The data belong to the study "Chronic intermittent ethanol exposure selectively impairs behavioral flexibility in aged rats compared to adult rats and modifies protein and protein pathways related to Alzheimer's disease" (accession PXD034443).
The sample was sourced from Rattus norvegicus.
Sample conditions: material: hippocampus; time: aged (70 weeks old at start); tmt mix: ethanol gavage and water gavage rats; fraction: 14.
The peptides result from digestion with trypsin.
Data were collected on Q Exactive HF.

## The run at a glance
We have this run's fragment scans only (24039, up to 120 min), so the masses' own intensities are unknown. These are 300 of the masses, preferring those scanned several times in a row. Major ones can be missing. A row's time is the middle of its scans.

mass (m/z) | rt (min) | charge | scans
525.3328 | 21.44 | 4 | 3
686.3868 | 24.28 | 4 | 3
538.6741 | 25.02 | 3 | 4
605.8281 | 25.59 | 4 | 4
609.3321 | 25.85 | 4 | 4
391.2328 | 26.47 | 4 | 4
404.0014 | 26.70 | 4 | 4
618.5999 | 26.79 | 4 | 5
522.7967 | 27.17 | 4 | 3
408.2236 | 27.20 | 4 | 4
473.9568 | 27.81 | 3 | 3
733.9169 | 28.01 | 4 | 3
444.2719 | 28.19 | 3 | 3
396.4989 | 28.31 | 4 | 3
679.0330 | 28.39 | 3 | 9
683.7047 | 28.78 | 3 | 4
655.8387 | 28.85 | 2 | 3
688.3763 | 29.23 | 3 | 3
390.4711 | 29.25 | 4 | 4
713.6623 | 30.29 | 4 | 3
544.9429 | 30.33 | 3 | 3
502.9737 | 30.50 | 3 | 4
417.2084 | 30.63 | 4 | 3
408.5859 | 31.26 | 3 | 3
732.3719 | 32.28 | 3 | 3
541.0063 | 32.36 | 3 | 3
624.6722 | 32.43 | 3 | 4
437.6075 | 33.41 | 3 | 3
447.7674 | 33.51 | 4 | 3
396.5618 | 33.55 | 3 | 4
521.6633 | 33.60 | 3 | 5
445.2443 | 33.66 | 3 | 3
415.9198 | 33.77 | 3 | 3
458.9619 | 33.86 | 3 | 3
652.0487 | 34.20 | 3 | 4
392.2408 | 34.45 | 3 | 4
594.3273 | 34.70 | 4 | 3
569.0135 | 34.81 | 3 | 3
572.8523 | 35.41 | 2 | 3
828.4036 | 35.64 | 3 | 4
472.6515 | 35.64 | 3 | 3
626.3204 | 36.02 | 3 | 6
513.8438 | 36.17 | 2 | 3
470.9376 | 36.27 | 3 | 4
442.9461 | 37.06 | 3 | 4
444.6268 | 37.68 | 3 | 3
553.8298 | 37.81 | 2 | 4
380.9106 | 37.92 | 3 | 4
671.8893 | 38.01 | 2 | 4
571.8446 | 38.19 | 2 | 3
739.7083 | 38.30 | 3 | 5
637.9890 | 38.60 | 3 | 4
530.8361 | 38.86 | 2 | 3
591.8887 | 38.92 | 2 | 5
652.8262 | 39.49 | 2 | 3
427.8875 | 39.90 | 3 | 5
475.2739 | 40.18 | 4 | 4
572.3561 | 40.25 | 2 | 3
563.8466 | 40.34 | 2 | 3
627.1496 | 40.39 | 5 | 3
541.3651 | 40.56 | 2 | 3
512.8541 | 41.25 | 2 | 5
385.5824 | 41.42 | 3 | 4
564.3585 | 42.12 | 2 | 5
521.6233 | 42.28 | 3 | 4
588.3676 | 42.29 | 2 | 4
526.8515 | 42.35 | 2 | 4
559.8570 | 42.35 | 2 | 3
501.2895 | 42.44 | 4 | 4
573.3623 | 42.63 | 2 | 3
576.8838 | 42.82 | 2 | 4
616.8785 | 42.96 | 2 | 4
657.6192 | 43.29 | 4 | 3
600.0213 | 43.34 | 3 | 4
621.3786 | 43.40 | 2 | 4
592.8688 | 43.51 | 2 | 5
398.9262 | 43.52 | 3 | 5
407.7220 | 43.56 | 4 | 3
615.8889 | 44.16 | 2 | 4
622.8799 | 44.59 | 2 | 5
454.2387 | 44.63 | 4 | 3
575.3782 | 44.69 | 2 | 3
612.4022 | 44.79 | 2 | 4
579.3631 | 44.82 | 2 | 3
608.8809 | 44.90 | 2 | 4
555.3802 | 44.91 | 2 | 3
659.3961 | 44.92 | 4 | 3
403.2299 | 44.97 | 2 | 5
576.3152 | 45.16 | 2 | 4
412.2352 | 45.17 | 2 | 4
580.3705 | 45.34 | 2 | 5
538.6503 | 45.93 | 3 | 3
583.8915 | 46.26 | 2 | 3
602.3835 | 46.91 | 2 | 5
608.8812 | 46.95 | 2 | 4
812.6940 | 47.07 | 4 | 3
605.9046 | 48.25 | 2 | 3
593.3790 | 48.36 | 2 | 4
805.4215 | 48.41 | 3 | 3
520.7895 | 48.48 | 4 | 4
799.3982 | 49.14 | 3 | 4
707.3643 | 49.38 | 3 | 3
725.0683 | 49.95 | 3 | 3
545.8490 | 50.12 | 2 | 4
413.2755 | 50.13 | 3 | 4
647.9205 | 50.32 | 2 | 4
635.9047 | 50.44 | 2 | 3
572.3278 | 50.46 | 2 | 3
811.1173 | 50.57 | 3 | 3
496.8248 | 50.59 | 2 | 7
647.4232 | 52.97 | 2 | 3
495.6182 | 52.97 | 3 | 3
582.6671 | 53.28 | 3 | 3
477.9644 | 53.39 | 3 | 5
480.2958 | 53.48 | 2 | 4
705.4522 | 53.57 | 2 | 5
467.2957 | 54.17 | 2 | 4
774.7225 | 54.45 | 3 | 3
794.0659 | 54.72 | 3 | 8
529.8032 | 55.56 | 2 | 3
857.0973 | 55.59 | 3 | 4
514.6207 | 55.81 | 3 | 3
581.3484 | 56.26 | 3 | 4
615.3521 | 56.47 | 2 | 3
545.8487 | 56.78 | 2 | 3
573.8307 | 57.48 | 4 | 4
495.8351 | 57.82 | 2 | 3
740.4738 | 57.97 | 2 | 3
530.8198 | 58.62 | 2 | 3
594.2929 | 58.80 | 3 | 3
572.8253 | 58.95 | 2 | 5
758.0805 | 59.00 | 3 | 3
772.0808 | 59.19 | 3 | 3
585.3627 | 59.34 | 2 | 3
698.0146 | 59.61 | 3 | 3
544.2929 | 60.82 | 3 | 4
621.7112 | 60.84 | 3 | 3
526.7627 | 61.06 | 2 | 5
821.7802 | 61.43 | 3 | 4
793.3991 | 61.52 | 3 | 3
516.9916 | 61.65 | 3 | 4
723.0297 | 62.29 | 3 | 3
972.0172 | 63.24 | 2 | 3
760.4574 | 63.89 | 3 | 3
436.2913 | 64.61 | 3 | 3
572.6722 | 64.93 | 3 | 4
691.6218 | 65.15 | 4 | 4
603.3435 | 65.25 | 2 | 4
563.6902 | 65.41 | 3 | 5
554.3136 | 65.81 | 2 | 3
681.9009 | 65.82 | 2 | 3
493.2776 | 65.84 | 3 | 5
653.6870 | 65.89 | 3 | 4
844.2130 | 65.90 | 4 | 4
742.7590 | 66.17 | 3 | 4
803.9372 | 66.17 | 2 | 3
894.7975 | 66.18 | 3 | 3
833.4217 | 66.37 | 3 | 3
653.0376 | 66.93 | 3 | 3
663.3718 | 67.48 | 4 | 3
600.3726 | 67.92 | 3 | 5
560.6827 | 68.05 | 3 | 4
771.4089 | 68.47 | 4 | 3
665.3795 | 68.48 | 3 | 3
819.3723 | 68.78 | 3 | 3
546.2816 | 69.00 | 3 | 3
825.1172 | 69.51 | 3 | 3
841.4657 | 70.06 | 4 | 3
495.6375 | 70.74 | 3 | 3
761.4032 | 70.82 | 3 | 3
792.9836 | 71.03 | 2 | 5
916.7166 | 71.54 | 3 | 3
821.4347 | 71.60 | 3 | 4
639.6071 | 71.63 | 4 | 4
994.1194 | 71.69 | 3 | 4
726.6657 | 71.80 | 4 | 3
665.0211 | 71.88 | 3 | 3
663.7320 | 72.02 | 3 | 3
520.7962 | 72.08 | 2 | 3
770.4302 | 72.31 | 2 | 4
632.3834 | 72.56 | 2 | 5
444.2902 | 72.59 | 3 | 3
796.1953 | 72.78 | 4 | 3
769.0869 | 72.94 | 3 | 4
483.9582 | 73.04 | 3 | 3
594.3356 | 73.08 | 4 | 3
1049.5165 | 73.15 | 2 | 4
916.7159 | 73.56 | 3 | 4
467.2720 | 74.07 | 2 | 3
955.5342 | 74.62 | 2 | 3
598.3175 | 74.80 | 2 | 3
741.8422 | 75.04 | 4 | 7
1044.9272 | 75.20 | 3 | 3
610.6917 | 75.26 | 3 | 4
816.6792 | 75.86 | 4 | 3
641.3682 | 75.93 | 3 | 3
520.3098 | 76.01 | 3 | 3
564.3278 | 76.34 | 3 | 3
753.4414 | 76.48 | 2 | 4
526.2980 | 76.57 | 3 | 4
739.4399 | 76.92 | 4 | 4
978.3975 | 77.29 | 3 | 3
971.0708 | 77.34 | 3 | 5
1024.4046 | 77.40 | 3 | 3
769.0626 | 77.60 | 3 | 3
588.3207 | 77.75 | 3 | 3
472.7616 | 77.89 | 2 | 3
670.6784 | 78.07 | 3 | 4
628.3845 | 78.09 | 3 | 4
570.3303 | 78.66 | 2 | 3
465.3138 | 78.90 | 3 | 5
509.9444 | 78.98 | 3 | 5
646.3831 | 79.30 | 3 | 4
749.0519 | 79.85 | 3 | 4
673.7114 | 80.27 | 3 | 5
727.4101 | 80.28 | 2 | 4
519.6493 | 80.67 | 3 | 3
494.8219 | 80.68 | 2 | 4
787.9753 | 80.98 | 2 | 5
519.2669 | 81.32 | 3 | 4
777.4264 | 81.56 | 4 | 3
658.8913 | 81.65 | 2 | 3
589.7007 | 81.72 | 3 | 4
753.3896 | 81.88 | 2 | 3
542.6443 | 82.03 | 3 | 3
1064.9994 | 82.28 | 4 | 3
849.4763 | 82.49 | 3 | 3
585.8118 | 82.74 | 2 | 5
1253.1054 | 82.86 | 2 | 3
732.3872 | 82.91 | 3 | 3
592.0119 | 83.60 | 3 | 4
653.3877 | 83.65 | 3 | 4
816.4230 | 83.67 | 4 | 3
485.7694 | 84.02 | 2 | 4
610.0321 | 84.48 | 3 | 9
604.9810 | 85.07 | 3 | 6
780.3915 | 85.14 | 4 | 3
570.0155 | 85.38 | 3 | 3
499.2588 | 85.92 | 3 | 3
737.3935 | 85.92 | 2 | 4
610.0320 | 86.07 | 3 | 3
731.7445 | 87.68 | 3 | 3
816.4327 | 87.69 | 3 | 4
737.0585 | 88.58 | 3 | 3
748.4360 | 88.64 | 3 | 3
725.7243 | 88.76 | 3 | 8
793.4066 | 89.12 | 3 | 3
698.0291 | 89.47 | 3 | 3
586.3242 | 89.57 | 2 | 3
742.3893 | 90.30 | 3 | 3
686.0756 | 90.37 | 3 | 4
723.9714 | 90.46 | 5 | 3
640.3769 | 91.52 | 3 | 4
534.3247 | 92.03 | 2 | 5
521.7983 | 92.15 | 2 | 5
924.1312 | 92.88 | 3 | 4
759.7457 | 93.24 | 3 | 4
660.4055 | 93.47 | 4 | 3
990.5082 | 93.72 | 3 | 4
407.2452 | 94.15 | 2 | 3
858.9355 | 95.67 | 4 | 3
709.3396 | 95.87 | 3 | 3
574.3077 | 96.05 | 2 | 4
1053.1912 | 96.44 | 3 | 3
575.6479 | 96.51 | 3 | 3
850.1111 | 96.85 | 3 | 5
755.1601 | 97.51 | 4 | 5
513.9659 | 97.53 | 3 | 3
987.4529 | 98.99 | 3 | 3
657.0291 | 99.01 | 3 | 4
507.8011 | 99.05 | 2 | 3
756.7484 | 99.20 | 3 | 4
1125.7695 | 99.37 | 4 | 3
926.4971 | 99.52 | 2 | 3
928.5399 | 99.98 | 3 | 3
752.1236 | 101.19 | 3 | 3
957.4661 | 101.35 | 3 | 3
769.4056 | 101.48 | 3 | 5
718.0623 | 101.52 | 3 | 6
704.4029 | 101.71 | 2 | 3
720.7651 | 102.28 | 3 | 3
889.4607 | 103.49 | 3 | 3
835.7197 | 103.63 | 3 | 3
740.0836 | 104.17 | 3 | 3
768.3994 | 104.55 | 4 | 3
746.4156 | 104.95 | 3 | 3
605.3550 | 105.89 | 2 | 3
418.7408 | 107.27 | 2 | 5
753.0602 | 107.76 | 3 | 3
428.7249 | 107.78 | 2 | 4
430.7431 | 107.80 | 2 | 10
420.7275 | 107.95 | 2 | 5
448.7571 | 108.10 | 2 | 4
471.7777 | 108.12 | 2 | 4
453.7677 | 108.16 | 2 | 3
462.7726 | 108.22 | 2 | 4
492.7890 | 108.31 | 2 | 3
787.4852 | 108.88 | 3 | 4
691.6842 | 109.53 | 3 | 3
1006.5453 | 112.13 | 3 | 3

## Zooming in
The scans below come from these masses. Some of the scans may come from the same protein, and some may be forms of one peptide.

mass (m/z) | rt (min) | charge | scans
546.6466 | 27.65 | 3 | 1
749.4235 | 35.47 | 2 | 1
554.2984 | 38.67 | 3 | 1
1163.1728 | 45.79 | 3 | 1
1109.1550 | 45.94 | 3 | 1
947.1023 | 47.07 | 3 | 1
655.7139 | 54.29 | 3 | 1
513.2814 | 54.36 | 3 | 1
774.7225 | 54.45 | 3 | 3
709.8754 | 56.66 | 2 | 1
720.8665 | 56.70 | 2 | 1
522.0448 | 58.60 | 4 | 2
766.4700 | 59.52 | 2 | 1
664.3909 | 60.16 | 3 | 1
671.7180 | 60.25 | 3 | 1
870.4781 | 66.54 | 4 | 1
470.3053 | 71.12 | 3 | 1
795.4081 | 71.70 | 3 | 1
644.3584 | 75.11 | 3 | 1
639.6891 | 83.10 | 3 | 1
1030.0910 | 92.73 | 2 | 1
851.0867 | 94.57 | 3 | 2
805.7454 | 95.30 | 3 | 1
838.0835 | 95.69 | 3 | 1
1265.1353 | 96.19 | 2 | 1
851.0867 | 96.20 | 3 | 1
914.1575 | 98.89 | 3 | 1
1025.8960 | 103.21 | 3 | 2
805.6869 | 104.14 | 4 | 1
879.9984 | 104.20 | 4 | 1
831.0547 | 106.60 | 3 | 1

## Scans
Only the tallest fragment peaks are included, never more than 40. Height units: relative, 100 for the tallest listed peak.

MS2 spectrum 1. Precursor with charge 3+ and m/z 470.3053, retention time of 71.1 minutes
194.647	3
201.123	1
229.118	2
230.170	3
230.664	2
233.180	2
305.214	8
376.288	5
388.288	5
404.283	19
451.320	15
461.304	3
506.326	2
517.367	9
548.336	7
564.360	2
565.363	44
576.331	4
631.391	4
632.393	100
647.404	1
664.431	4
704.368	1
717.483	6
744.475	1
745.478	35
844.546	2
Likeliest peptide: [TMTpro]-VIDLVNK[TMTpro] 0.99
Source protein: Mitochondrial proton/calcium exchanger protein (Letm1, Q5XIN6)
Identified fragments:
internal ID-CO: 201.123
internal ID: 229.118
cleaved tag: 305.214
a1: 376.288
b1: 404.283
y1: 451.320
b2: 517.367
y2-NH3: 548.336
y2: 565.363
b3: 632.393
y3-NH3: 647.404
y3: 664.431
a4: 717.483
b4: 745.478
b5: 844.546

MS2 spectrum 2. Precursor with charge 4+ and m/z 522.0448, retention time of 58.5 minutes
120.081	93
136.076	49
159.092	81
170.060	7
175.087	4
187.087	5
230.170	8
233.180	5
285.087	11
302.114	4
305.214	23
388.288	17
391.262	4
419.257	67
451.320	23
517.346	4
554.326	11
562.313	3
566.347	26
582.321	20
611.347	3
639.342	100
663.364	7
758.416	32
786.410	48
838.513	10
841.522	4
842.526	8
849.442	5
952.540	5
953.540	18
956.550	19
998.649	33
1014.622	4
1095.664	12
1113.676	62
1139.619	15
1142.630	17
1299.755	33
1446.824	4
Likeliest peptide: [TMTpro]-NYGFWDK[TMTpro]DK[TMTpro] 0.99
Source protein: Hyaluronan and proteoglycan link protein 1 (Hapln1, P03994)
Identified fragments:
imm(F): 120.081
imm(Y): 136.076
imm(W): 159.092
internal WD: 302.114
cleaved tag: 305.214
a1: 391.262
b1: 419.257
y1: 451.320
a2: 554.326
y2: 566.347
b2: 582.321
a3: 611.347
b3: 639.342
internal DK[TMTpro]D: 663.364
a4: 758.416
b4: 786.410
internal WDK[TMTpro]D: 849.442
y3: 998.649
y4-H2O: 1095.664
y4: 1113.676
y5: 1299.755
y6: 1446.824

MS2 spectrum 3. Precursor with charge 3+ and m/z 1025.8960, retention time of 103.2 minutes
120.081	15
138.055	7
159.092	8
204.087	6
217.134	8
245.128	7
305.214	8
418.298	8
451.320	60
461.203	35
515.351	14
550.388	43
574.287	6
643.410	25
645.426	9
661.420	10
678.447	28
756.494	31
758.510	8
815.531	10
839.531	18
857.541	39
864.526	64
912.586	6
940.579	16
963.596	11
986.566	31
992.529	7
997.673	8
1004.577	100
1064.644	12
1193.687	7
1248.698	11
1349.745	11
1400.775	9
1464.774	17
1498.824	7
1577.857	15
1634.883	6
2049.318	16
Likeliest peptide: [TMTpro]-PIQITM[Oxidation]PFTDIGTFETVWQVK[TMTpro] 0.98
Source protein: CB1 cannabinoid receptor-interacting protein 1 (Cnrip1, Q5M7A7)
Identified fragments:
imm(F): 120.081
imm(W): 159.092
internal PF-CO: 217.134
internal PF: 245.128
cleaved tag: 305.214
y1: 451.320
internal PFTD: 461.203
b2: 515.351
y2: 550.388
internal PFTDI: 574.287
b3: 643.410
y3-NH3: 661.420
y3: 678.447
b4: 756.494
b5-H2O: 839.531
b5: 857.541
y4: 864.526
b6-CH4SO: 940.579
y5: 963.596
b6-H2O: 986.566
b6: 1004.577
y6: 1064.644
y7: 1193.687
b8: 1248.698
b9: 1349.745
b10-CH4SO: 1400.775
b10: 1464.774
y10: 1498.824
b11: 1577.857
b12: 1634.883

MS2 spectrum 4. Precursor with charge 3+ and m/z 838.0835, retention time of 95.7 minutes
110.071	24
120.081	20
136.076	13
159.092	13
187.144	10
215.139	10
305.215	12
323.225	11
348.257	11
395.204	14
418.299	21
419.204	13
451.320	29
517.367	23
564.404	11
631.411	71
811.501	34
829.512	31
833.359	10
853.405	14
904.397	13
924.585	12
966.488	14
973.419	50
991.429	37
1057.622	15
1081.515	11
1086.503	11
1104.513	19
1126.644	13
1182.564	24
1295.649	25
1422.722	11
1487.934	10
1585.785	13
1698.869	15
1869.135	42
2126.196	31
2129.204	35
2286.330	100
Likeliest peptide: [TMTpro]-GGSDN[Ammonia-loss]DASLIITDLTLEDYGR 0.65
Source protein: Hyaluronan and proteoglycan link protein 1 (Hapln1, P03994), if the peptide is right
Identified fragments:
imm(Y): 136.076
cleaved tag: 305.215
y3: 395.204
b6: 833.359
y7: 853.405
b7: 904.397
y8: 966.488
b8-H2O: 973.419
b8: 991.429
y9: 1081.515
b9-H2O: 1086.503
b9: 1104.513
y10: 1182.564
y11: 1295.649

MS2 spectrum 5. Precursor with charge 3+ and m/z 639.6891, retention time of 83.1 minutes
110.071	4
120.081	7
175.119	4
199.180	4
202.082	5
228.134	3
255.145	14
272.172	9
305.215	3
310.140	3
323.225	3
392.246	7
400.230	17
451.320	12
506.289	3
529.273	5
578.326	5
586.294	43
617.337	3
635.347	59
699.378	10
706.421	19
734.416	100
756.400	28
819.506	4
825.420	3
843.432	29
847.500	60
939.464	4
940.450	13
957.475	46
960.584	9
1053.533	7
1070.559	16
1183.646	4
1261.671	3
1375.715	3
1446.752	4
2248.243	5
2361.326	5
Likeliest peptide: [TMTpro]-SWGVLLNSGIGEGAPR 0.99
Source protein: Glutamate receptor ionotropic, NMDA 1 (Grin1, P35439)
Identified fragments:
y1: 175.119
internal NS: 202.082
internal LN: 228.134
y2-NH3: 255.145
y2: 272.172
cleaved tag: 305.215
b1: 392.246
y4: 400.230
y5: 529.273
b2: 578.326
y6: 586.294
b3-H2O: 617.337
b3: 635.347
y7: 699.378
a4: 706.421
b4: 734.416
y8: 756.400
a5: 819.506
y9-H2O: 825.420
y9: 843.432
b5: 847.500
y10-H2O: 939.464
y10-NH3: 940.450
y10: 957.475
b6: 960.584
y11-NH3: 1053.533
y11: 1070.559
y12: 1183.646

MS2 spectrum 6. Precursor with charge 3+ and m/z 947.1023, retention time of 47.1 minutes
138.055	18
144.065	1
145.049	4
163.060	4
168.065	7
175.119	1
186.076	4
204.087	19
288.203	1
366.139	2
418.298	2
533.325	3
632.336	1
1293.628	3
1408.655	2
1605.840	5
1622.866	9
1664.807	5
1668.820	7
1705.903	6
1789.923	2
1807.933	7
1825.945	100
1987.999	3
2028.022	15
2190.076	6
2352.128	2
Likeliest peptide: [TMTpro]-IDSTGN[Glycan:HexNAc2Hex5]VTNELR 0.90
Source protein: Attractin (Atrn, Q99J86)
Identified fragments:
HexNAc fragment: 138.055
HexNAc fragment: 144.065
HexNAc-2H2O: 168.065
y1: 175.119
HexNAc-H2O: 186.076
HexNAc: 204.087
y2: 288.203
HexHexNAc: 366.139
b1: 418.298
b2: 533.325
y5: 632.336
Y0: 1622.866
Y1: 1825.945

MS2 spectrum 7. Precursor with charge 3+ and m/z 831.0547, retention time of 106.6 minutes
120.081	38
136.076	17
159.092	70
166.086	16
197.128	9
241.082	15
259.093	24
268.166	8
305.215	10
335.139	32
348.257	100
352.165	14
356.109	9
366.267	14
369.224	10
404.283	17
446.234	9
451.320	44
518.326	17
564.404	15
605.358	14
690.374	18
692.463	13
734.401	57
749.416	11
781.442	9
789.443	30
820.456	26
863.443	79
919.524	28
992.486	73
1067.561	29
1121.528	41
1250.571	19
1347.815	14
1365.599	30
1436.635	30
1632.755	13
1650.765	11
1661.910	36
Likeliest peptide: [TMTpro]-VNSEEEEEDALTLSSAMWF 0.99
Source protein: Glutamate receptor ionotropic, NMDA 1 (Grin1, P35439)
Identified fragments:
imm(F): 120.081
imm(W): 159.092
y1: 166.086
internal EE-H2O: 241.082
internal EE: 259.093
cleaved tag: 305.215
y2: 352.165
b1: 404.283
b2: 518.326
b3: 605.358
b4: 734.401
b5: 863.443
b6: 992.486
b7: 1121.528
b8: 1250.571
b9: 1365.599
b10: 1436.635
b12-H2O: 1632.755
b12: 1650.765

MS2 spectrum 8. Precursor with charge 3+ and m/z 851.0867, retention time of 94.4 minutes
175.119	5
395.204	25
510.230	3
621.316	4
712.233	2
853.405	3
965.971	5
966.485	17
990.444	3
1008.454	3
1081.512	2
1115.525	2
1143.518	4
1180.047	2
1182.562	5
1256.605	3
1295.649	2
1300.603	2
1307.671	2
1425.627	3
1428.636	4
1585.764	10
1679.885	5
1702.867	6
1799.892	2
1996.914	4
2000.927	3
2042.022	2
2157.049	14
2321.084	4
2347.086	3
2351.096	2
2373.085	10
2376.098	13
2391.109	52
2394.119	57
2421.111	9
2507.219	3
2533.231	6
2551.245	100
Likeliest peptide: [TMTpro]-GGSDNDASLIITDLTLEDYGR, carrying a sodium ion in place of a proton (+21.982 Da) at an undetermined site 0.90
Source protein: Hyaluronan and proteoglycan link protein 1 (Hapln1, P03994)
Identified fragments:
y1: 175.119
y3: 395.204
y4: 510.230
b4: 621.316
y7: 853.405
y17(2+): 965.971
y8: 966.485
y9: 1081.512
a9: 1115.525
b9: 1143.518
y10: 1182.562
b10: 1256.605
y11: 1295.649
b13: 1585.764
y15: 1679.885
b15: 1799.892
b17: 2042.022
b18: 2157.049
prec: 2551.245

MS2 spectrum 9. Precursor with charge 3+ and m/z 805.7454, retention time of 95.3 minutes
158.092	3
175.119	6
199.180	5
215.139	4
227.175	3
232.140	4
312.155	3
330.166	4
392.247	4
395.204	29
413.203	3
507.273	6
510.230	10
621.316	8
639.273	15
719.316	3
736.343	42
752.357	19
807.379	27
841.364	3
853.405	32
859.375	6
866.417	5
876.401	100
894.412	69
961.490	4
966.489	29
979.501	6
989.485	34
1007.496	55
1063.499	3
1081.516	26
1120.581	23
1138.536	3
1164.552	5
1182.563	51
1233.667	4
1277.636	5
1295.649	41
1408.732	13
Compared with scan 8, this peptide measures about 136.02 Da lighter. Recurring here: that scan's y1, y3, y4, y7, y8, y9, y10 and y11. Moved by the same mass: scan 8's b9 to 1007.496 (b7 here), b10 to 1120.581 (b8 here).
Likeliest peptide: [TMTpro]-SDNDASLIITDLTLEDYGR 0.99
Source protein: Hyaluronan and proteoglycan link protein 1 (Hapln1, P03994)
Identified fragments:
y1-NH3: 158.092
y1: 175.119
internal LI-CO: 199.180
internal IT: 215.139
internal LI: 227.175
y2: 232.140
internal ITD-H2O: 312.155
internal ITD: 330.166
b1: 392.247
y3: 395.204
b2: 507.273
y4: 510.230
b3: 621.316
y5: 639.273
b4-NH3: 719.316
b4: 736.343
y6: 752.357
b5: 807.379
y7: 853.405
a6: 866.417
b6-H2O: 876.401
b6: 894.412
y8: 966.489
a7: 979.501
b7-H2O: 989.485
b7: 1007.496
y9-H2O: 1063.499
y9: 1081.516
b8: 1120.581
y10-H2O: 1164.552
y10: 1182.563
b9: 1233.667
y11-H2O: 1277.636
y11: 1295.649
y12: 1408.732

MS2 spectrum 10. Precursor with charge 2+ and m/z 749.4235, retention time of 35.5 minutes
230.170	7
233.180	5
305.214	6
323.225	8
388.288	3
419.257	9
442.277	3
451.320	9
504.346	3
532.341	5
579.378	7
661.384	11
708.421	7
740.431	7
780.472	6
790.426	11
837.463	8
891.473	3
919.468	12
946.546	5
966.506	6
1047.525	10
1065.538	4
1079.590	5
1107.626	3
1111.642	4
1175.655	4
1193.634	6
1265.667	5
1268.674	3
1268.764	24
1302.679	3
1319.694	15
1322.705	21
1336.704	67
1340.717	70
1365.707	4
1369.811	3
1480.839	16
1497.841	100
Likeliest peptide: [TMTpro]-NLEEEQK[TMTpro] 0.99
Source protein: Kalirin (Kalrn, P97924)
Identified fragments:
cleaved tag: 305.214
b1: 419.257
y1: 451.320
a2: 504.346
b2: 532.341
y2: 579.378
b3: 661.384
y3: 708.421
b4: 790.426
y4: 837.463
a5: 891.473
b5: 919.468
y5: 966.506
b6: 1047.525
y6: 1079.590
prec: 1497.841

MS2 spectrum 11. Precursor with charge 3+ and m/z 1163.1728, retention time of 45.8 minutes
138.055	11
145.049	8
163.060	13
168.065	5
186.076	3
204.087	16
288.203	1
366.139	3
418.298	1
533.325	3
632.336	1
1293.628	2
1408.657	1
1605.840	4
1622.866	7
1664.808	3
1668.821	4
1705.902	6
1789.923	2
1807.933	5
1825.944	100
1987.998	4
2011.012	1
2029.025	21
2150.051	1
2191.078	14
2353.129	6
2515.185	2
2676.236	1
Likeliest peptide: [TMTpro]-IDSTGN[Glycan:HexNAc2Hex9]VTNELR 0.90
Source protein: Attractin (Atrn, Q99J86)
Identified fragments:
HexNAc fragment: 138.055
HexNAc-2H2O: 168.065
HexNAc-H2O: 186.076
HexNAc: 204.087
y2: 288.203
HexHexNAc: 366.139
b1: 418.298
b2: 533.325
y5: 632.336
Y0: 1622.866
Y1: 1825.944
Y2: 2029.025
Y3: 2191.078
Y4: 2353.129
Y5: 2515.185

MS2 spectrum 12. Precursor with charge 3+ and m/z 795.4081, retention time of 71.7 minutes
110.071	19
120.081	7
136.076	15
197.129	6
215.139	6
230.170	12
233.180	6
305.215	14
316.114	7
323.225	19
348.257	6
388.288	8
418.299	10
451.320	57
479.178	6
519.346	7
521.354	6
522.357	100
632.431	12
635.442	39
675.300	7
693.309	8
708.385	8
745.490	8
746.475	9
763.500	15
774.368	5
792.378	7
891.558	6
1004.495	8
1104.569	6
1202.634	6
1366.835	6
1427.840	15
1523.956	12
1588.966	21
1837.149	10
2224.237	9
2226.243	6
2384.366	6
Likeliest peptide: LTYDEAVQAC[Carbamidomethyl]LNDGAQIAK[TMTpro] 0.90
Source protein: Hyaluronan and proteoglycan link protein 1 (Hapln1, P03994)
Identified fragments:
imm(Y): 136.076
b2-H2O: 197.129
b2: 215.139
cleaved tag: 305.215
internal DEA: 316.114
y1: 451.320
internal YDEA: 479.178
y2: 522.357
y3: 635.442
b6-H2O: 675.300
b6: 693.309
y4-H2O: 745.490
y4-NH3: 746.475
y4: 763.500
b7-H2O: 774.368
b7: 792.378
y6: 891.558

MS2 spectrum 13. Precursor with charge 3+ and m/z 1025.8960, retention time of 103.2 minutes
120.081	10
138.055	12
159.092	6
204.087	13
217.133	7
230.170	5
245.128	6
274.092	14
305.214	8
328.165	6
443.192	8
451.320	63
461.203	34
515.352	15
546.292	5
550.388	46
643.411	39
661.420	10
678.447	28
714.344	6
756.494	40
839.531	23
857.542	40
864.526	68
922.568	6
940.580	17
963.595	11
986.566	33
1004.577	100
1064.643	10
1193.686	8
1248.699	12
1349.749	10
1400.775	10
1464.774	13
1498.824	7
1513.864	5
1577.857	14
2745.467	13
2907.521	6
The same precursor as scan 3 and at about the same time. The peaks in common include that scan's y1, y2, y3, y4, y5, y6, y7 and y10.
Likeliest peptide: [TMTpro]-PIQITM[Oxidation]PFTDIGTFETVWQVK[TMTpro] 0.99
Source protein: CB1 cannabinoid receptor-interacting protein 1 (Cnrip1, Q5M7A7)
Identified fragments:
imm(F): 120.081
imm(W): 159.092
internal PF-CO: 217.133
internal PF: 245.128
cleaved tag: 305.214
y1: 451.320
internal PFTD: 461.203
b2: 515.352
y2: 550.388
b3: 643.411
y3-NH3: 661.420
y3: 678.447
b4: 756.494
b5-H2O: 839.531
b5: 857.542
y4: 864.526
b6-CH4SO: 940.580
y5: 963.595
b6-H2O: 986.566
b6: 1004.577
y6: 1064.643
y7: 1193.686
b8: 1248.699
b9: 1349.749
b10-CH4SO: 1400.775
b10: 1464.774
y10: 1498.824
b11-CH4SO: 1513.864
b11: 1577.857

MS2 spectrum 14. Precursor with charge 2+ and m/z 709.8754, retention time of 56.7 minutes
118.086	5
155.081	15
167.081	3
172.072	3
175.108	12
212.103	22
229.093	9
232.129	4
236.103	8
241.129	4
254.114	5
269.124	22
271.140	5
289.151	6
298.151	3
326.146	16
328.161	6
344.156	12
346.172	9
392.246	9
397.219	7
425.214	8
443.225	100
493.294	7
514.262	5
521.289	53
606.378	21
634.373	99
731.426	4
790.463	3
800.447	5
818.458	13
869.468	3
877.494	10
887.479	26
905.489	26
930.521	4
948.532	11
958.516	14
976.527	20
Likeliest peptide: [TMTpro]-SELPSSAPGGGGV 0.99
Source protein: FXYD domain-containing ion transport regulator 7 (Fxyd7, P59649)
Identified fragments:
y1: 118.086
internal PG: 155.081
internal GGG: 172.072
y2: 175.108
internal PGG: 212.103
internal GGGG: 229.093
y3: 232.129
internal PGGG: 269.124
y4-H2O: 271.140
y4: 289.151
internal PGGGG: 326.146
y5: 346.172
b1: 392.246
y6: 443.225
a2: 493.294
y7: 514.262
b2: 521.289
a3: 606.378
b3: 634.373
b4: 731.426
a5: 790.463
b5-H2O: 800.447
b5: 818.458
a6: 877.494
b6-H2O: 887.479
b6: 905.489
a7: 948.532
b7-H2O: 958.516
b7: 976.527

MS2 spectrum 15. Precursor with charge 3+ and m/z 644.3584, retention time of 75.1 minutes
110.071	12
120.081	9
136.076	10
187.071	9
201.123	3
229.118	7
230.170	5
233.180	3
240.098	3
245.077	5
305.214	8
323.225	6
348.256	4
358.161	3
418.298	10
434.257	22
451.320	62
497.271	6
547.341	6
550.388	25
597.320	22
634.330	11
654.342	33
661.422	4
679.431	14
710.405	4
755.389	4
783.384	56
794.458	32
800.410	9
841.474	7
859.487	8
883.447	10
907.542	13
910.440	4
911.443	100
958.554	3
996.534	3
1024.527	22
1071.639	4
Likeliest peptide: [TMTpro]-EYGEQILDEVK[TMTpro] 0.99
Source protein: NIMA-related kinase 3 (Nek3, D3ZTD6)
Identified fragments:
imm(Y): 136.076
internal GE: 187.071
internal LD-CO: 201.123
internal LD: 229.118
internal DE: 245.077
cleaved tag: 305.214
internal LDE: 358.161
b1: 434.257
y1: 451.320
y2: 550.388
b2: 597.320
b3: 654.342
y3-H2O: 661.422
y3: 679.431
a4: 755.389
b4: 783.384
y4: 794.458
a5: 883.447
y5: 907.542
b5: 911.443
a6: 996.534
b6: 1024.527

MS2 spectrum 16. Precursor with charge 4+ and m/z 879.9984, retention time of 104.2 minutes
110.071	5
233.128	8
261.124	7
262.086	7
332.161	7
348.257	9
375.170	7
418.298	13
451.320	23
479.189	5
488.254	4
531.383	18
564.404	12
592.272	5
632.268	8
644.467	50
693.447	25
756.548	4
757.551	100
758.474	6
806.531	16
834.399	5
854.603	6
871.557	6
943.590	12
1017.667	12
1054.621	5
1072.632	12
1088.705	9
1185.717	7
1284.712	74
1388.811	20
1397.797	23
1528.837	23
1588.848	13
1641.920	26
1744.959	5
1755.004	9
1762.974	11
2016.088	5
Likeliest peptide: [TMTpro]-ILLLPYAGNELNM[Oxidation]IIMLPDEHIELK[TMTpro] 0.99
Source protein: Serpin B6 (Serpinb6a, A0ABK0LM84)
Identified fragments:
imm(H): 110.071
internal PY-CO: 233.128
internal PY: 261.124
internal NM[Oxidation]: 262.086
internal PYA: 332.161
internal LNM[Oxidation]: 375.170
b1: 418.298
y1: 451.320
internal PDEH: 479.189
internal LNM[Oxidation]I: 488.254
b2: 531.383
y2: 564.404
internal PDEHI: 592.272
internal PYAGNE: 632.268
b3: 644.467
y3: 693.447
b4: 757.551
y4: 806.531
b5: 854.603
y5: 943.590
b6: 1017.667
y6-H2O: 1054.621
y6: 1072.632
b7: 1088.705
y8: 1284.712
b10: 1388.811
y9: 1397.797
y10: 1528.837
y11: 1641.920
b13-H2O: 1744.959
y12: 1755.004
b13: 1762.974
y14: 2016.088

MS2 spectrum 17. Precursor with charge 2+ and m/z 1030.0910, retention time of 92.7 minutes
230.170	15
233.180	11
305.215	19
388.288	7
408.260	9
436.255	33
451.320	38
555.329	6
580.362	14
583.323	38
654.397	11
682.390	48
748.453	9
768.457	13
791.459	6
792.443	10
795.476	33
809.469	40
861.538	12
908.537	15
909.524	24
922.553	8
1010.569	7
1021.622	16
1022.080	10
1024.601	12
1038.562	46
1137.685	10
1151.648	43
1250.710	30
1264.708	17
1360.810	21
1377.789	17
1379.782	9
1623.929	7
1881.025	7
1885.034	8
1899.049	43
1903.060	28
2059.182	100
Likeliest peptide: [TMTpro]-MFVLNELVQTEK[TMTpro] 0.99
Source protein: Kalirin (Kalrn, P97924)
Identified fragments:
cleaved tag: 305.215
a1: 408.260
b1: 436.255
y1: 451.320
a2: 555.329
y2: 580.362
b2: 583.323
a3: 654.397
b3: 682.390
y4-H2O: 791.459
y4-NH3: 792.443
b4: 795.476
y4: 809.469
y5: 908.537
b5: 909.524
a6: 1010.569
y6: 1021.622
b6: 1038.562
b7: 1151.648
b8: 1250.710
y8: 1264.708
y9: 1377.789
y11: 1623.929
prec: 2059.182

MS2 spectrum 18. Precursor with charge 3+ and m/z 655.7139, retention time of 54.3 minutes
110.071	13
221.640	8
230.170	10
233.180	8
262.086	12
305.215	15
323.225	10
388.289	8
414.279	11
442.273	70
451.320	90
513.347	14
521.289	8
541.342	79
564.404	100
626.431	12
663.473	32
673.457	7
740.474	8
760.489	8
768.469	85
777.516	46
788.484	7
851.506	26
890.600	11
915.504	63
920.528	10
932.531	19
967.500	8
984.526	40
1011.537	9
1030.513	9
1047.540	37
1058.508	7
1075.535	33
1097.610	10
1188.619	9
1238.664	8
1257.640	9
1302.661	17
Likeliest peptide: [TMTpro]-HVINM[Oxidation]C[Carbamidomethyl]LNVIK[TMTpro] 0.99
Source protein: COP9 signalosome complex subunit 1 (Gps1, P97834)
Identified fragments:
imm(H): 110.071
b1(2+): 221.640
internal NM[Oxidation]: 262.086
cleaved tag: 305.215
a1: 414.279
b1: 442.273
y1: 451.320
a2: 513.347
b2: 541.342
y2: 564.404
a3: 626.431
y3: 663.473
a4: 740.474
y4-NH3: 760.489
b4: 768.469
y4: 777.516
b5-CH4SO: 851.506
y5: 890.600
b5: 915.504
b6-CH4SO: 1011.537
a6: 1047.540
b6-NH3: 1058.508
b6: 1075.535
b7: 1188.619
b8-CH4SO: 1238.664
b8: 1302.661

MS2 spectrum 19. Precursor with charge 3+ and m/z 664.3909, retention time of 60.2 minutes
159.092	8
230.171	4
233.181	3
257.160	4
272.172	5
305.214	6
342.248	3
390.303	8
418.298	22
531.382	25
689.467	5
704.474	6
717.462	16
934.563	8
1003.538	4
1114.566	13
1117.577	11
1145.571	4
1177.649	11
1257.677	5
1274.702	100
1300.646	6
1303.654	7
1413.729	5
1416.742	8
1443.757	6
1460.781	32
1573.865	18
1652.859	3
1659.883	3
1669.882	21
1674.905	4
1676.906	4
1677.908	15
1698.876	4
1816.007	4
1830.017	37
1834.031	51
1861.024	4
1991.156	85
Likeliest peptide: [TMTpro]-IIWPGGETEK[TMTpro]PR 0.99
Source protein: Glutamate receptor ionotropic, NMDA 1 (Grin1, P35439)
Identified fragments:
imm(W): 159.092
y2: 272.172
cleaved tag: 305.214
a1: 390.303
b1: 418.298
b2: 531.382
a3: 689.467
y3: 704.474
b3: 717.462
y5: 934.563
y8: 1177.649
y9-NH3: 1257.677
y9: 1274.702
y10-NH3: 1443.757
y10: 1460.781
y11: 1573.865
prec: 1991.156

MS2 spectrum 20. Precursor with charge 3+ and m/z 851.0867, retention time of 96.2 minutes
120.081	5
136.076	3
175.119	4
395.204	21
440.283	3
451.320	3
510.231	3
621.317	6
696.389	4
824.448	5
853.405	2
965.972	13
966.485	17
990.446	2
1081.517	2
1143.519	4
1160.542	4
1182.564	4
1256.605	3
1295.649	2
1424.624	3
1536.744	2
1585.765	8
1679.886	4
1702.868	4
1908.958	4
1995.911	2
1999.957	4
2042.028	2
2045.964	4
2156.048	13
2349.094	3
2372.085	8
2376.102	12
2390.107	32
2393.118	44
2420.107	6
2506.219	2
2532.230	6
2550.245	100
The same precursor as scan 8, but 2 min later. Recurring here: scan 8's y4, y7, y8, y9, y10, y11, y15 and y17(2+).
Likeliest peptide: [TMTpro]-GGSDNDASLIITDLTLEDYGR + a sodium ion in place of a proton (+21.982 Da) (site open) 0.90
Source protein: Hyaluronan and proteoglycan link protein 1 (Hapln1, P03994)
Identified fragments:
imm(Y): 136.076
y1: 175.119
y3: 395.204
y4: 510.231
b4: 621.317
y7: 853.405
y17(2+): 965.972
y8: 966.485
y9: 1081.517
b9: 1143.519
y10: 1182.564
b10: 1256.605
y11: 1295.649
b13: 1585.765
y15: 1679.886
b17: 2042.028
y18: 2045.964

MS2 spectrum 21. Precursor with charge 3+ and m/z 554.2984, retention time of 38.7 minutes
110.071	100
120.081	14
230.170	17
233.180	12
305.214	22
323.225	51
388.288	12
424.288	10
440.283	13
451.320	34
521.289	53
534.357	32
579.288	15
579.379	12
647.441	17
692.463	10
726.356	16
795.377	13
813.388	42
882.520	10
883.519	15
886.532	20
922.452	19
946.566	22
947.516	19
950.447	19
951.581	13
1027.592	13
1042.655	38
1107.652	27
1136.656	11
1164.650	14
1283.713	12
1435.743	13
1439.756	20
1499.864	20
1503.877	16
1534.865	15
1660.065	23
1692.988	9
Likeliest peptide: [TMTpro]-NC[Carbamidomethyl]FSHLM[Oxidation]K[TMTpro] 0.99
Source protein: Mannose-6-phosphate isomerase (Mpi, Q68FX1)
Identified fragments:
imm(H): 110.071
imm(F): 120.081
cleaved tag: 305.214
y1: 451.320
y2-CH4SO: 534.357
b2: 579.288
y3-CH4SO: 647.441
b3: 726.356
b4-H2O: 795.377
b4: 813.388
a5: 922.452
b5: 950.447

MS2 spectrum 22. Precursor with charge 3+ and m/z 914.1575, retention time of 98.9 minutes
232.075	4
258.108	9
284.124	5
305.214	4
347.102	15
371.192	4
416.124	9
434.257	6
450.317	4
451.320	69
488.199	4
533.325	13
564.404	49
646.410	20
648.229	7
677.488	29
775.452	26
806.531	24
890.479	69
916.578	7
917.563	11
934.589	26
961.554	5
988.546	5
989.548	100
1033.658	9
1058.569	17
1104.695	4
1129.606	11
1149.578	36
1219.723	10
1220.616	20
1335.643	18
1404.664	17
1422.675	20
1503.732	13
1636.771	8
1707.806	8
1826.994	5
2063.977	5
Likeliest peptide: [TMTpro]-EVLEDVC[Carbamidomethyl]ADSVDAVQELIK[TMTpro] 0.99
Source protein: Kalirin (Kalrn, P97924)
Identified fragments:
internal C[Carbamidomethyl]A: 232.075
internal QE: 258.108
cleaved tag: 305.214
internal C[Carbamidomethyl]AD: 347.102
internal QEL: 371.192
b1: 434.257
y1: 451.320
b2: 533.325
y2: 564.404
b3: 646.410
y3: 677.488
b4: 775.452
y4: 806.531
b5: 890.479
y5-H2O: 916.578
y5-NH3: 917.563
y5: 934.589
a6: 961.554
b6: 989.548
y6: 1033.658
y7: 1104.695
b7: 1149.578
y8: 1219.723
b8: 1220.616
b9: 1335.643
b10-H2O: 1404.664
b10: 1422.675
b11-H2O: 1503.732
b12: 1636.771
b13: 1707.806
b16: 2063.977

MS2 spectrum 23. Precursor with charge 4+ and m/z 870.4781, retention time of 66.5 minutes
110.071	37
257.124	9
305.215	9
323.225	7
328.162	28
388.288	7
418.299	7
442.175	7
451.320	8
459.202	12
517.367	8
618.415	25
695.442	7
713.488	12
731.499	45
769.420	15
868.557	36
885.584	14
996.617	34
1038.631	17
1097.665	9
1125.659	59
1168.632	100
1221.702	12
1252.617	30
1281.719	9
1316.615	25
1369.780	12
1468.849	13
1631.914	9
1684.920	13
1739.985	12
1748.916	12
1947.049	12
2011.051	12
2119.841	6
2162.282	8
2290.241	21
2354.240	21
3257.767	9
Likeliest peptide: [TMTpro]-IVTIHQEPFVYVK[TMTpro]PTM[Oxidation]SDGTC[Carbamidomethyl]K[TMTpro] 0.99
Source protein: Glutamate receptor ionotropic, NMDA 1 (Grin1, P35439)
Identified fragments:
imm(H): 110.071
cleaved tag: 305.215
b1: 418.299
y1: 451.320
b2: 517.367
b3: 618.415
internal YVK[TMTpro]: 695.442
b4-H2O: 713.488
b4: 731.499
y4: 769.420
b5: 868.557
b6: 996.617
internal PFVYVK[TMTpro]: 1038.631
a7: 1097.665
b7: 1125.659
y9-CH4SO: 1252.617
y9: 1316.615
b9: 1369.780
b10: 1468.849
b11: 1631.914
y10-CH4SO: 1684.920
y10: 1748.916
y12-CH4SO: 1947.049
y12: 2011.051
y15-CH4SO: 2290.241
y15: 2354.240

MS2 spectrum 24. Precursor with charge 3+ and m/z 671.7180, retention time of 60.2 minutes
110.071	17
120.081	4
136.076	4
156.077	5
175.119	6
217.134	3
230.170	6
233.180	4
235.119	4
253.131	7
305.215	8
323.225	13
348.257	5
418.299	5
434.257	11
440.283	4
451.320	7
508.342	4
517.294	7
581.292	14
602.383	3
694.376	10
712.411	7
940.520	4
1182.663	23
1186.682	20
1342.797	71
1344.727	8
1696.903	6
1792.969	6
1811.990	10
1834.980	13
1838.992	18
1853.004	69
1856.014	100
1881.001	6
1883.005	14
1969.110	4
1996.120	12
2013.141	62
Likeliest peptide: none found

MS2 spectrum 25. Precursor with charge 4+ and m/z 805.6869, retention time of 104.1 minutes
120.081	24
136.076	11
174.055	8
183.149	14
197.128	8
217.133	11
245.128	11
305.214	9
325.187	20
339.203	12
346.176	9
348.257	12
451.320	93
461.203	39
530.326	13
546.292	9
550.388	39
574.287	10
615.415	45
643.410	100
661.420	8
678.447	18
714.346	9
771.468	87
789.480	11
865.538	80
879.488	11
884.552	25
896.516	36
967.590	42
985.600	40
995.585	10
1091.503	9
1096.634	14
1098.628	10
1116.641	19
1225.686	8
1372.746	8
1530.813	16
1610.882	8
Compared with scan 3, the neutral mass is about 144.05 Da heavier. Shared peaks include that scan's y1, y2 and y3.
Likeliest peptide: [TMTpro]-QPIQITMPFTDIGTFETVW[Dioxidation]QVK[TMTpro] 0.90
Source protein: CB1 cannabinoid receptor-interacting protein 1 (Cnrip1, Q5M7A7)
Identified fragments:
imm(F): 120.081
internal PF-CO: 217.133
internal PF: 245.128
cleaved tag: 305.214
internal PIQ: 339.203
internal PFT: 346.176
y1: 451.320
internal PFTD: 461.203
b2: 530.326
y2: 550.388
internal PFTDI: 574.287
a3: 615.415
b3: 643.410
y3-NH3: 661.420
y3: 678.447
b4: 771.468
y4-NH3: 879.488
b5: 884.552
y4: 896.516
b6-H2O: 967.590
b6: 985.600
y5: 995.585
y6: 1096.634
b7-H2O: 1098.628
b7: 1116.641
y7: 1225.686
y8: 1372.746
y10: 1530.813

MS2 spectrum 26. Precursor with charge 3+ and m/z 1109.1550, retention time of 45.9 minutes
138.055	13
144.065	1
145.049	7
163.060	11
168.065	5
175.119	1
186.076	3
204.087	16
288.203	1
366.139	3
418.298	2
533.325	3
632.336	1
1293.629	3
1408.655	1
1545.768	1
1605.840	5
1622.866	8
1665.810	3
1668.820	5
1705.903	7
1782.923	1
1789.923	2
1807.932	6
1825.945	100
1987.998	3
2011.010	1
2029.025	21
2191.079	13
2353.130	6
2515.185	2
Likeliest peptide: [TMTpro]-IDSTGN[Glycan:HexNAc2Hex8]VTNELR 0.90
Source protein: Attractin (Atrn, Q99J86)
Identified fragments:
HexNAc fragment: 138.055
HexNAc fragment: 144.065
HexNAc-2H2O: 168.065
y1: 175.119
HexNAc-H2O: 186.076
HexNAc: 204.087
y2: 288.203
HexHexNAc: 366.139
b1: 418.298
b2: 533.325
y5: 632.336
Y0: 1622.866
Y1: 1825.945
Y2: 2029.025
Y3: 2191.079
Y4: 2353.130
Y5: 2515.185

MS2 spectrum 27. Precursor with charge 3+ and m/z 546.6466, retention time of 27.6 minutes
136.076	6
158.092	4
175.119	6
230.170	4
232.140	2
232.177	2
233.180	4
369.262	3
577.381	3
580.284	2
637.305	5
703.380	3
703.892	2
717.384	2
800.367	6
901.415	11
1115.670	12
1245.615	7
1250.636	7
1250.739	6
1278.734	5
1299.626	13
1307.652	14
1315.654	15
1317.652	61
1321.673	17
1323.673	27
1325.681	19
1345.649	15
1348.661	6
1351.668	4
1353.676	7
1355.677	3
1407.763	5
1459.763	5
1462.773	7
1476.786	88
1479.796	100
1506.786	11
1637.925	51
Likeliest peptide: [TMTpro]-K[TMTpro]TYGGYQGR 0.90
Source protein: Hyaluronan and proteoglycan link protein 1 (Hapln1, P03994)
Identified fragments:
imm(Y): 136.076
y1-NH3: 158.092
y1: 175.119
y2: 232.140
b1(2+): 369.262
y5: 580.284
y6: 637.305
y7: 800.367
y8: 901.415
b5: 1115.670
a6: 1250.739
b6: 1278.734
prec: 1637.925

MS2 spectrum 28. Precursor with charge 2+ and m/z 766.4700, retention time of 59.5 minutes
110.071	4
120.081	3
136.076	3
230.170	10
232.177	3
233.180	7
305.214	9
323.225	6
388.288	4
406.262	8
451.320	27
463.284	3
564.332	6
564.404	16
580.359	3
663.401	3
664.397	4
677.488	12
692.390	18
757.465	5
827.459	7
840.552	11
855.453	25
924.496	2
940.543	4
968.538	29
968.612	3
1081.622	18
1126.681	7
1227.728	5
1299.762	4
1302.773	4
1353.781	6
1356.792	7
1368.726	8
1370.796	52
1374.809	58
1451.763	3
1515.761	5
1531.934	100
Likeliest peptide: [TMTpro]-TGTQYLLK[TMTpro] 0.99
Source protein: Serpin B6 (Serpinb6a, A0ABK0LM84)
Identified fragments:
imm(Y): 136.076
cleaved tag: 305.214
b1: 406.262
y1: 451.320
b2: 463.284
b3: 564.332
y2: 564.404
a4: 664.397
y3: 677.488
b4: 692.390
prec-H2O(2+): 757.465
a5: 827.459
y4: 840.552
b5: 855.453
a6: 940.543
b6: 968.538
y5: 968.612
b7: 1081.622
y7: 1126.681
prec: 1531.934

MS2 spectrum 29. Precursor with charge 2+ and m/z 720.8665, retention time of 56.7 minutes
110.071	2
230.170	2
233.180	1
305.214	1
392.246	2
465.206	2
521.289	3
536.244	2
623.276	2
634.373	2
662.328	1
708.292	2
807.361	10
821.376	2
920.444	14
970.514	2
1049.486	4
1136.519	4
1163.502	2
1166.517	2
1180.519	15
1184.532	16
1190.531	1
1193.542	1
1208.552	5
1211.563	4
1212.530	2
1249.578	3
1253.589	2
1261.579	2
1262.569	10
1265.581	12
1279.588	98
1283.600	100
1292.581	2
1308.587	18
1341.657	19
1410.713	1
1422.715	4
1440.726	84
Likeliest peptide: unidentified

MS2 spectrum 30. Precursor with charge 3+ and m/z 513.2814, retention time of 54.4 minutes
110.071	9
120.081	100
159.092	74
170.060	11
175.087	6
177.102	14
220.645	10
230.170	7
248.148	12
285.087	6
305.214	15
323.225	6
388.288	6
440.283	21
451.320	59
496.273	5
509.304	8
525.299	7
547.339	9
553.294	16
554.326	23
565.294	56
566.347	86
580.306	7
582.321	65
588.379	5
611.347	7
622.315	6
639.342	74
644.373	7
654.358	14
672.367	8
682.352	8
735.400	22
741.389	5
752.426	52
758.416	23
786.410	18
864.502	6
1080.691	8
Relative to scan 2, this peptide measures about 547.33 Da lighter. The peaks in common include scan 2's b2, b3, b4, y1 and y2. Shifted by that mass: scan 2's y5 to 752.426 (y3 here).
Likeliest peptide: [TMTpro]-NYGFWDK[TMTpro] 0.99
Source protein: Hyaluronan and proteoglycan link protein 1 (Hapln1, P03994)
Identified fragments:
imm(F): 120.081
imm(W): 159.092
cleaved tag: 305.214
y1: 451.320
a2: 554.326
b2-NH3: 565.294
y2: 566.347
b2: 582.321
a3: 611.347
b3-NH3: 622.315
b3: 639.342
y3-NH3: 735.400
y3: 752.426
a4: 758.416
b4: 786.410

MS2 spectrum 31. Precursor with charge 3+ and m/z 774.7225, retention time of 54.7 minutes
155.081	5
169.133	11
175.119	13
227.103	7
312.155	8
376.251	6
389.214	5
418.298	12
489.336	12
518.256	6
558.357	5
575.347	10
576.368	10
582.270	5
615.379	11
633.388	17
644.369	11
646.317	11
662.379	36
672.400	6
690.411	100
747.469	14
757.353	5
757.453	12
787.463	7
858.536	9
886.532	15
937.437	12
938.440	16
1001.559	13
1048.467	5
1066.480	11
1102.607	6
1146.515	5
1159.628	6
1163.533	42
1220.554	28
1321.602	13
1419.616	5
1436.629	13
Likeliest peptide: [TMTpro]-LASGGPVDTGPEYQQEVDR 0.99
Source protein: ATP synthase peripheral stalk subunit F6, mitochondrial (Atp5pf, P21571)
Identified fragments:
internal GP: 155.081
y1: 175.119
internal PE: 227.103
internal PVD: 312.155
y3: 389.214
b1: 418.298
b2: 489.336
y4: 518.256
b3-H2O: 558.357
b3: 576.368
y9(2+): 582.270
b4-H2O: 615.379
b4: 633.388
y5: 646.317
b5-H2O: 672.400
b5: 690.411
y6-NH3: 757.353
b6: 787.463
a7: 858.536
b7: 886.532
y7: 937.437
b8: 1001.559
y8-H2O: 1048.467
y8: 1066.480
b9: 1102.607
y9-NH3: 1146.515
b10: 1159.628
y9: 1163.533
y10: 1220.554
y11: 1321.602
y12: 1436.629

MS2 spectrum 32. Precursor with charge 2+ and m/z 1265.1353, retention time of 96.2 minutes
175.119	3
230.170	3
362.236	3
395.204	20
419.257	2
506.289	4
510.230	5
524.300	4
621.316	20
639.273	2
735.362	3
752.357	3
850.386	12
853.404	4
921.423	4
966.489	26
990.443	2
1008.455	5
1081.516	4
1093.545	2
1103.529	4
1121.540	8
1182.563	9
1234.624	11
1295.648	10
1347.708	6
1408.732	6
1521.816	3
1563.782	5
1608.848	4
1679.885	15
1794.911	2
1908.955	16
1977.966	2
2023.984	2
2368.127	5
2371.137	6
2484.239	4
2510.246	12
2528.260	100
Compared with scan 8, the neutral mass is about 21.98 Da lighter. Shared peaks include scan 8's y3, y4, y7, y8, y9, y10, y11 and y15. Moved by the same mass: that scan's b9 to 1121.540, b10 to 1234.624, b13 to 1563.782.
Likeliest peptide: [TMTpro]-GGSDNDASLIITDLTLEDYGR 0.99
Source protein: Hyaluronan and proteoglycan link protein 1 (Hapln1, P03994)
Identified fragments:
y1: 175.119
b1: 362.236
y3: 395.204
b2: 419.257
b3: 506.289
y4: 510.230
b4: 621.316
y5: 639.273
b5: 735.362
y6: 752.357
b6: 850.386
y7: 853.404
b7: 921.423
y8: 966.489
b8-H2O: 990.443
b8: 1008.455
y9: 1081.516
a9: 1093.545
b9-H2O: 1103.529
b9: 1121.540
y10: 1182.563
b10: 1234.624
y11: 1295.648
b11: 1347.708
y12: 1408.732
y13: 1521.816
b13: 1563.782
y14: 1608.848
y15: 1679.885
y16: 1794.911
y17: 1908.955
y18: 2023.984

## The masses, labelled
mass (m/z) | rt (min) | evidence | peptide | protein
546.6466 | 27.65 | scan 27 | [TMTpro]-K[TMTpro]TYGGYQGR | Hapln1
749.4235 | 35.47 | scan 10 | [TMTpro]-NLEEEQK[TMTpro] | Kalrn
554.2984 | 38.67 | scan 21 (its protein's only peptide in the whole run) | [TMTpro]-NC[Carbamidomethyl]FSHLM[Oxidation]K[TMTpro] | Mpi (rests on one peptide)
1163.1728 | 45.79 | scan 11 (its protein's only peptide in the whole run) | [TMTpro]-IDSTGN[Glycan:HexNAc2Hex9]VTNELR | Atrn (rests on one peptide)
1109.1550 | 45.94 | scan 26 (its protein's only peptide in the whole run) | [TMTpro]-IDSTGN[Glycan:HexNAc2Hex8]VTNELR | Atrn (rests on one peptide)
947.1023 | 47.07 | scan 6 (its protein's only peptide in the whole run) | [TMTpro]-IDSTGN[Glycan:HexNAc2Hex5]VTNELR | Atrn (rests on one peptide)
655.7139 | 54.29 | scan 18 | [TMTpro]-HVINM[Oxidation]C[Carbamidomethyl]LNVIK[TMTpro] | Gps1
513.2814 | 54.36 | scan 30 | [TMTpro]-NYGFWDK[TMTpro] | Hapln1
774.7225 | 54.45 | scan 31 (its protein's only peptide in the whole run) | [TMTpro]-LASGGPVDTGPEYQQEVDR | Atp5pf (rests on one peptide)
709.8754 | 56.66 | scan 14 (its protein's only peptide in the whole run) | [TMTpro]-SELPSSAPGGGGV | Fxyd7 (rests on one peptide)
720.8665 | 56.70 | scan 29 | unknown | -
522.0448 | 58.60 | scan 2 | [TMTpro]-NYGFWDK[TMTpro]DK[TMTpro] | Hapln1
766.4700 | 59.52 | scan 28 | [TMTpro]-TGTQYLLK[TMTpro] | Serpinb6a
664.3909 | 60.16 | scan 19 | [TMTpro]-IIWPGGETEK[TMTpro]PR | Grin1
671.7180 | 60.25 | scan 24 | unknown | -
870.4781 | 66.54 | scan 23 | [TMTpro]-IVTIHQEPFVYVK[TMTpro]PTM[Oxidation]SDGTC[Carbamidomethyl]K[TMTpro] | Grin1
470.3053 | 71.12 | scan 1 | [TMTpro]-VIDLVNK[TMTpro] | Letm1
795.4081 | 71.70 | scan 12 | LTYDEAVQAC[Carbamidomethyl]LNDGAQIAK[TMTpro] | Hapln1
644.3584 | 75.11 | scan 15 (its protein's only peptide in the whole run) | [TMTpro]-EYGEQILDEVK[TMTpro] | Nek3 (rests on one peptide)
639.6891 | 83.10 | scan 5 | [TMTpro]-SWGVLLNSGIGEGAPR | Grin1
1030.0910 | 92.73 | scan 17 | [TMTpro]-MFVLNELVQTEK[TMTpro] | Kalrn
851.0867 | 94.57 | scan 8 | [TMTpro]-GGSDNDASLIITDLTLEDYGR with a sodium ion in place of a proton (+21.982 Da) (unlocalised) | Hapln1
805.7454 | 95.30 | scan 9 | [TMTpro]-SDNDASLIITDLTLEDYGR | Hapln1
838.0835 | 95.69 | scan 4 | [TMTpro]-GGSDN[Ammonia-loss]DASLIITDLTLEDYGR (uncertain) | Hapln1, if the peptide is right
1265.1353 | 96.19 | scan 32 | [TMTpro]-GGSDNDASLIITDLTLEDYGR | Hapln1
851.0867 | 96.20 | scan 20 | [TMTpro]-GGSDNDASLIITDLTLEDYGR plus a sodium ion in place of a proton (+21.982 Da), site not determined | Hapln1
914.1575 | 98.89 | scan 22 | [TMTpro]-EVLEDVC[Carbamidomethyl]ADSVDAVQELIK[TMTpro] | Kalrn
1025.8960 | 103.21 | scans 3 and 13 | [TMTpro]-PIQITM[Oxidation]PFTDIGTFETVWQVK[TMTpro] | Cnrip1
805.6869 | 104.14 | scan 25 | [TMTpro]-QPIQITMPFTDIGTFETVW[Dioxidation]QVK[TMTpro] | Cnrip1
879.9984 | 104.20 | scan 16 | [TMTpro]-ILLLPYAGNELNM[Oxidation]IIMLPDEHIELK[TMTpro] | Serpinb6a
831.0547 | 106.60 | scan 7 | [TMTpro]-VNSEEEEEDALTLSSAMWF | Grin1

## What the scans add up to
- Scans 2, 8, 9, 12, 20, 27, 30 and 32: 6 peptides of Hyaluronan and proteoglycan link protein 1 (Hapln1, P03994). These scans cover residues 103-111, 116-136, 237-245 and 270-288 of its 354 residues. Scan 4 may belong here too.
- Scans 3, 13 and 25: 2 peptides of CB1 cannabinoid receptor-interacting protein 1 (Cnrip1, Q5M7A7). These scans cover residues 103-124 of its 164 residues.
- Scans 5, 7, 19 and 23: 4 peptides of Glutamate receptor ionotropic, NMDA 1 (Grin1, P35439). These scans cover residues 379-390, 400-421 and 591-625 of its 938 residues.
- Scans 10, 17 and 22: 3 peptides of Kalirin (Kalrn, P97924). These scans cover residues 645-663, 1889-1895 and 1903-1914 of its 2959 residues.
- Scans 16 and 28: 2 peptides of Serpin B6 (Serpinb6a, A0ABK0LM84). These scans cover residues 148-155 and 284-308 of its 443 residues.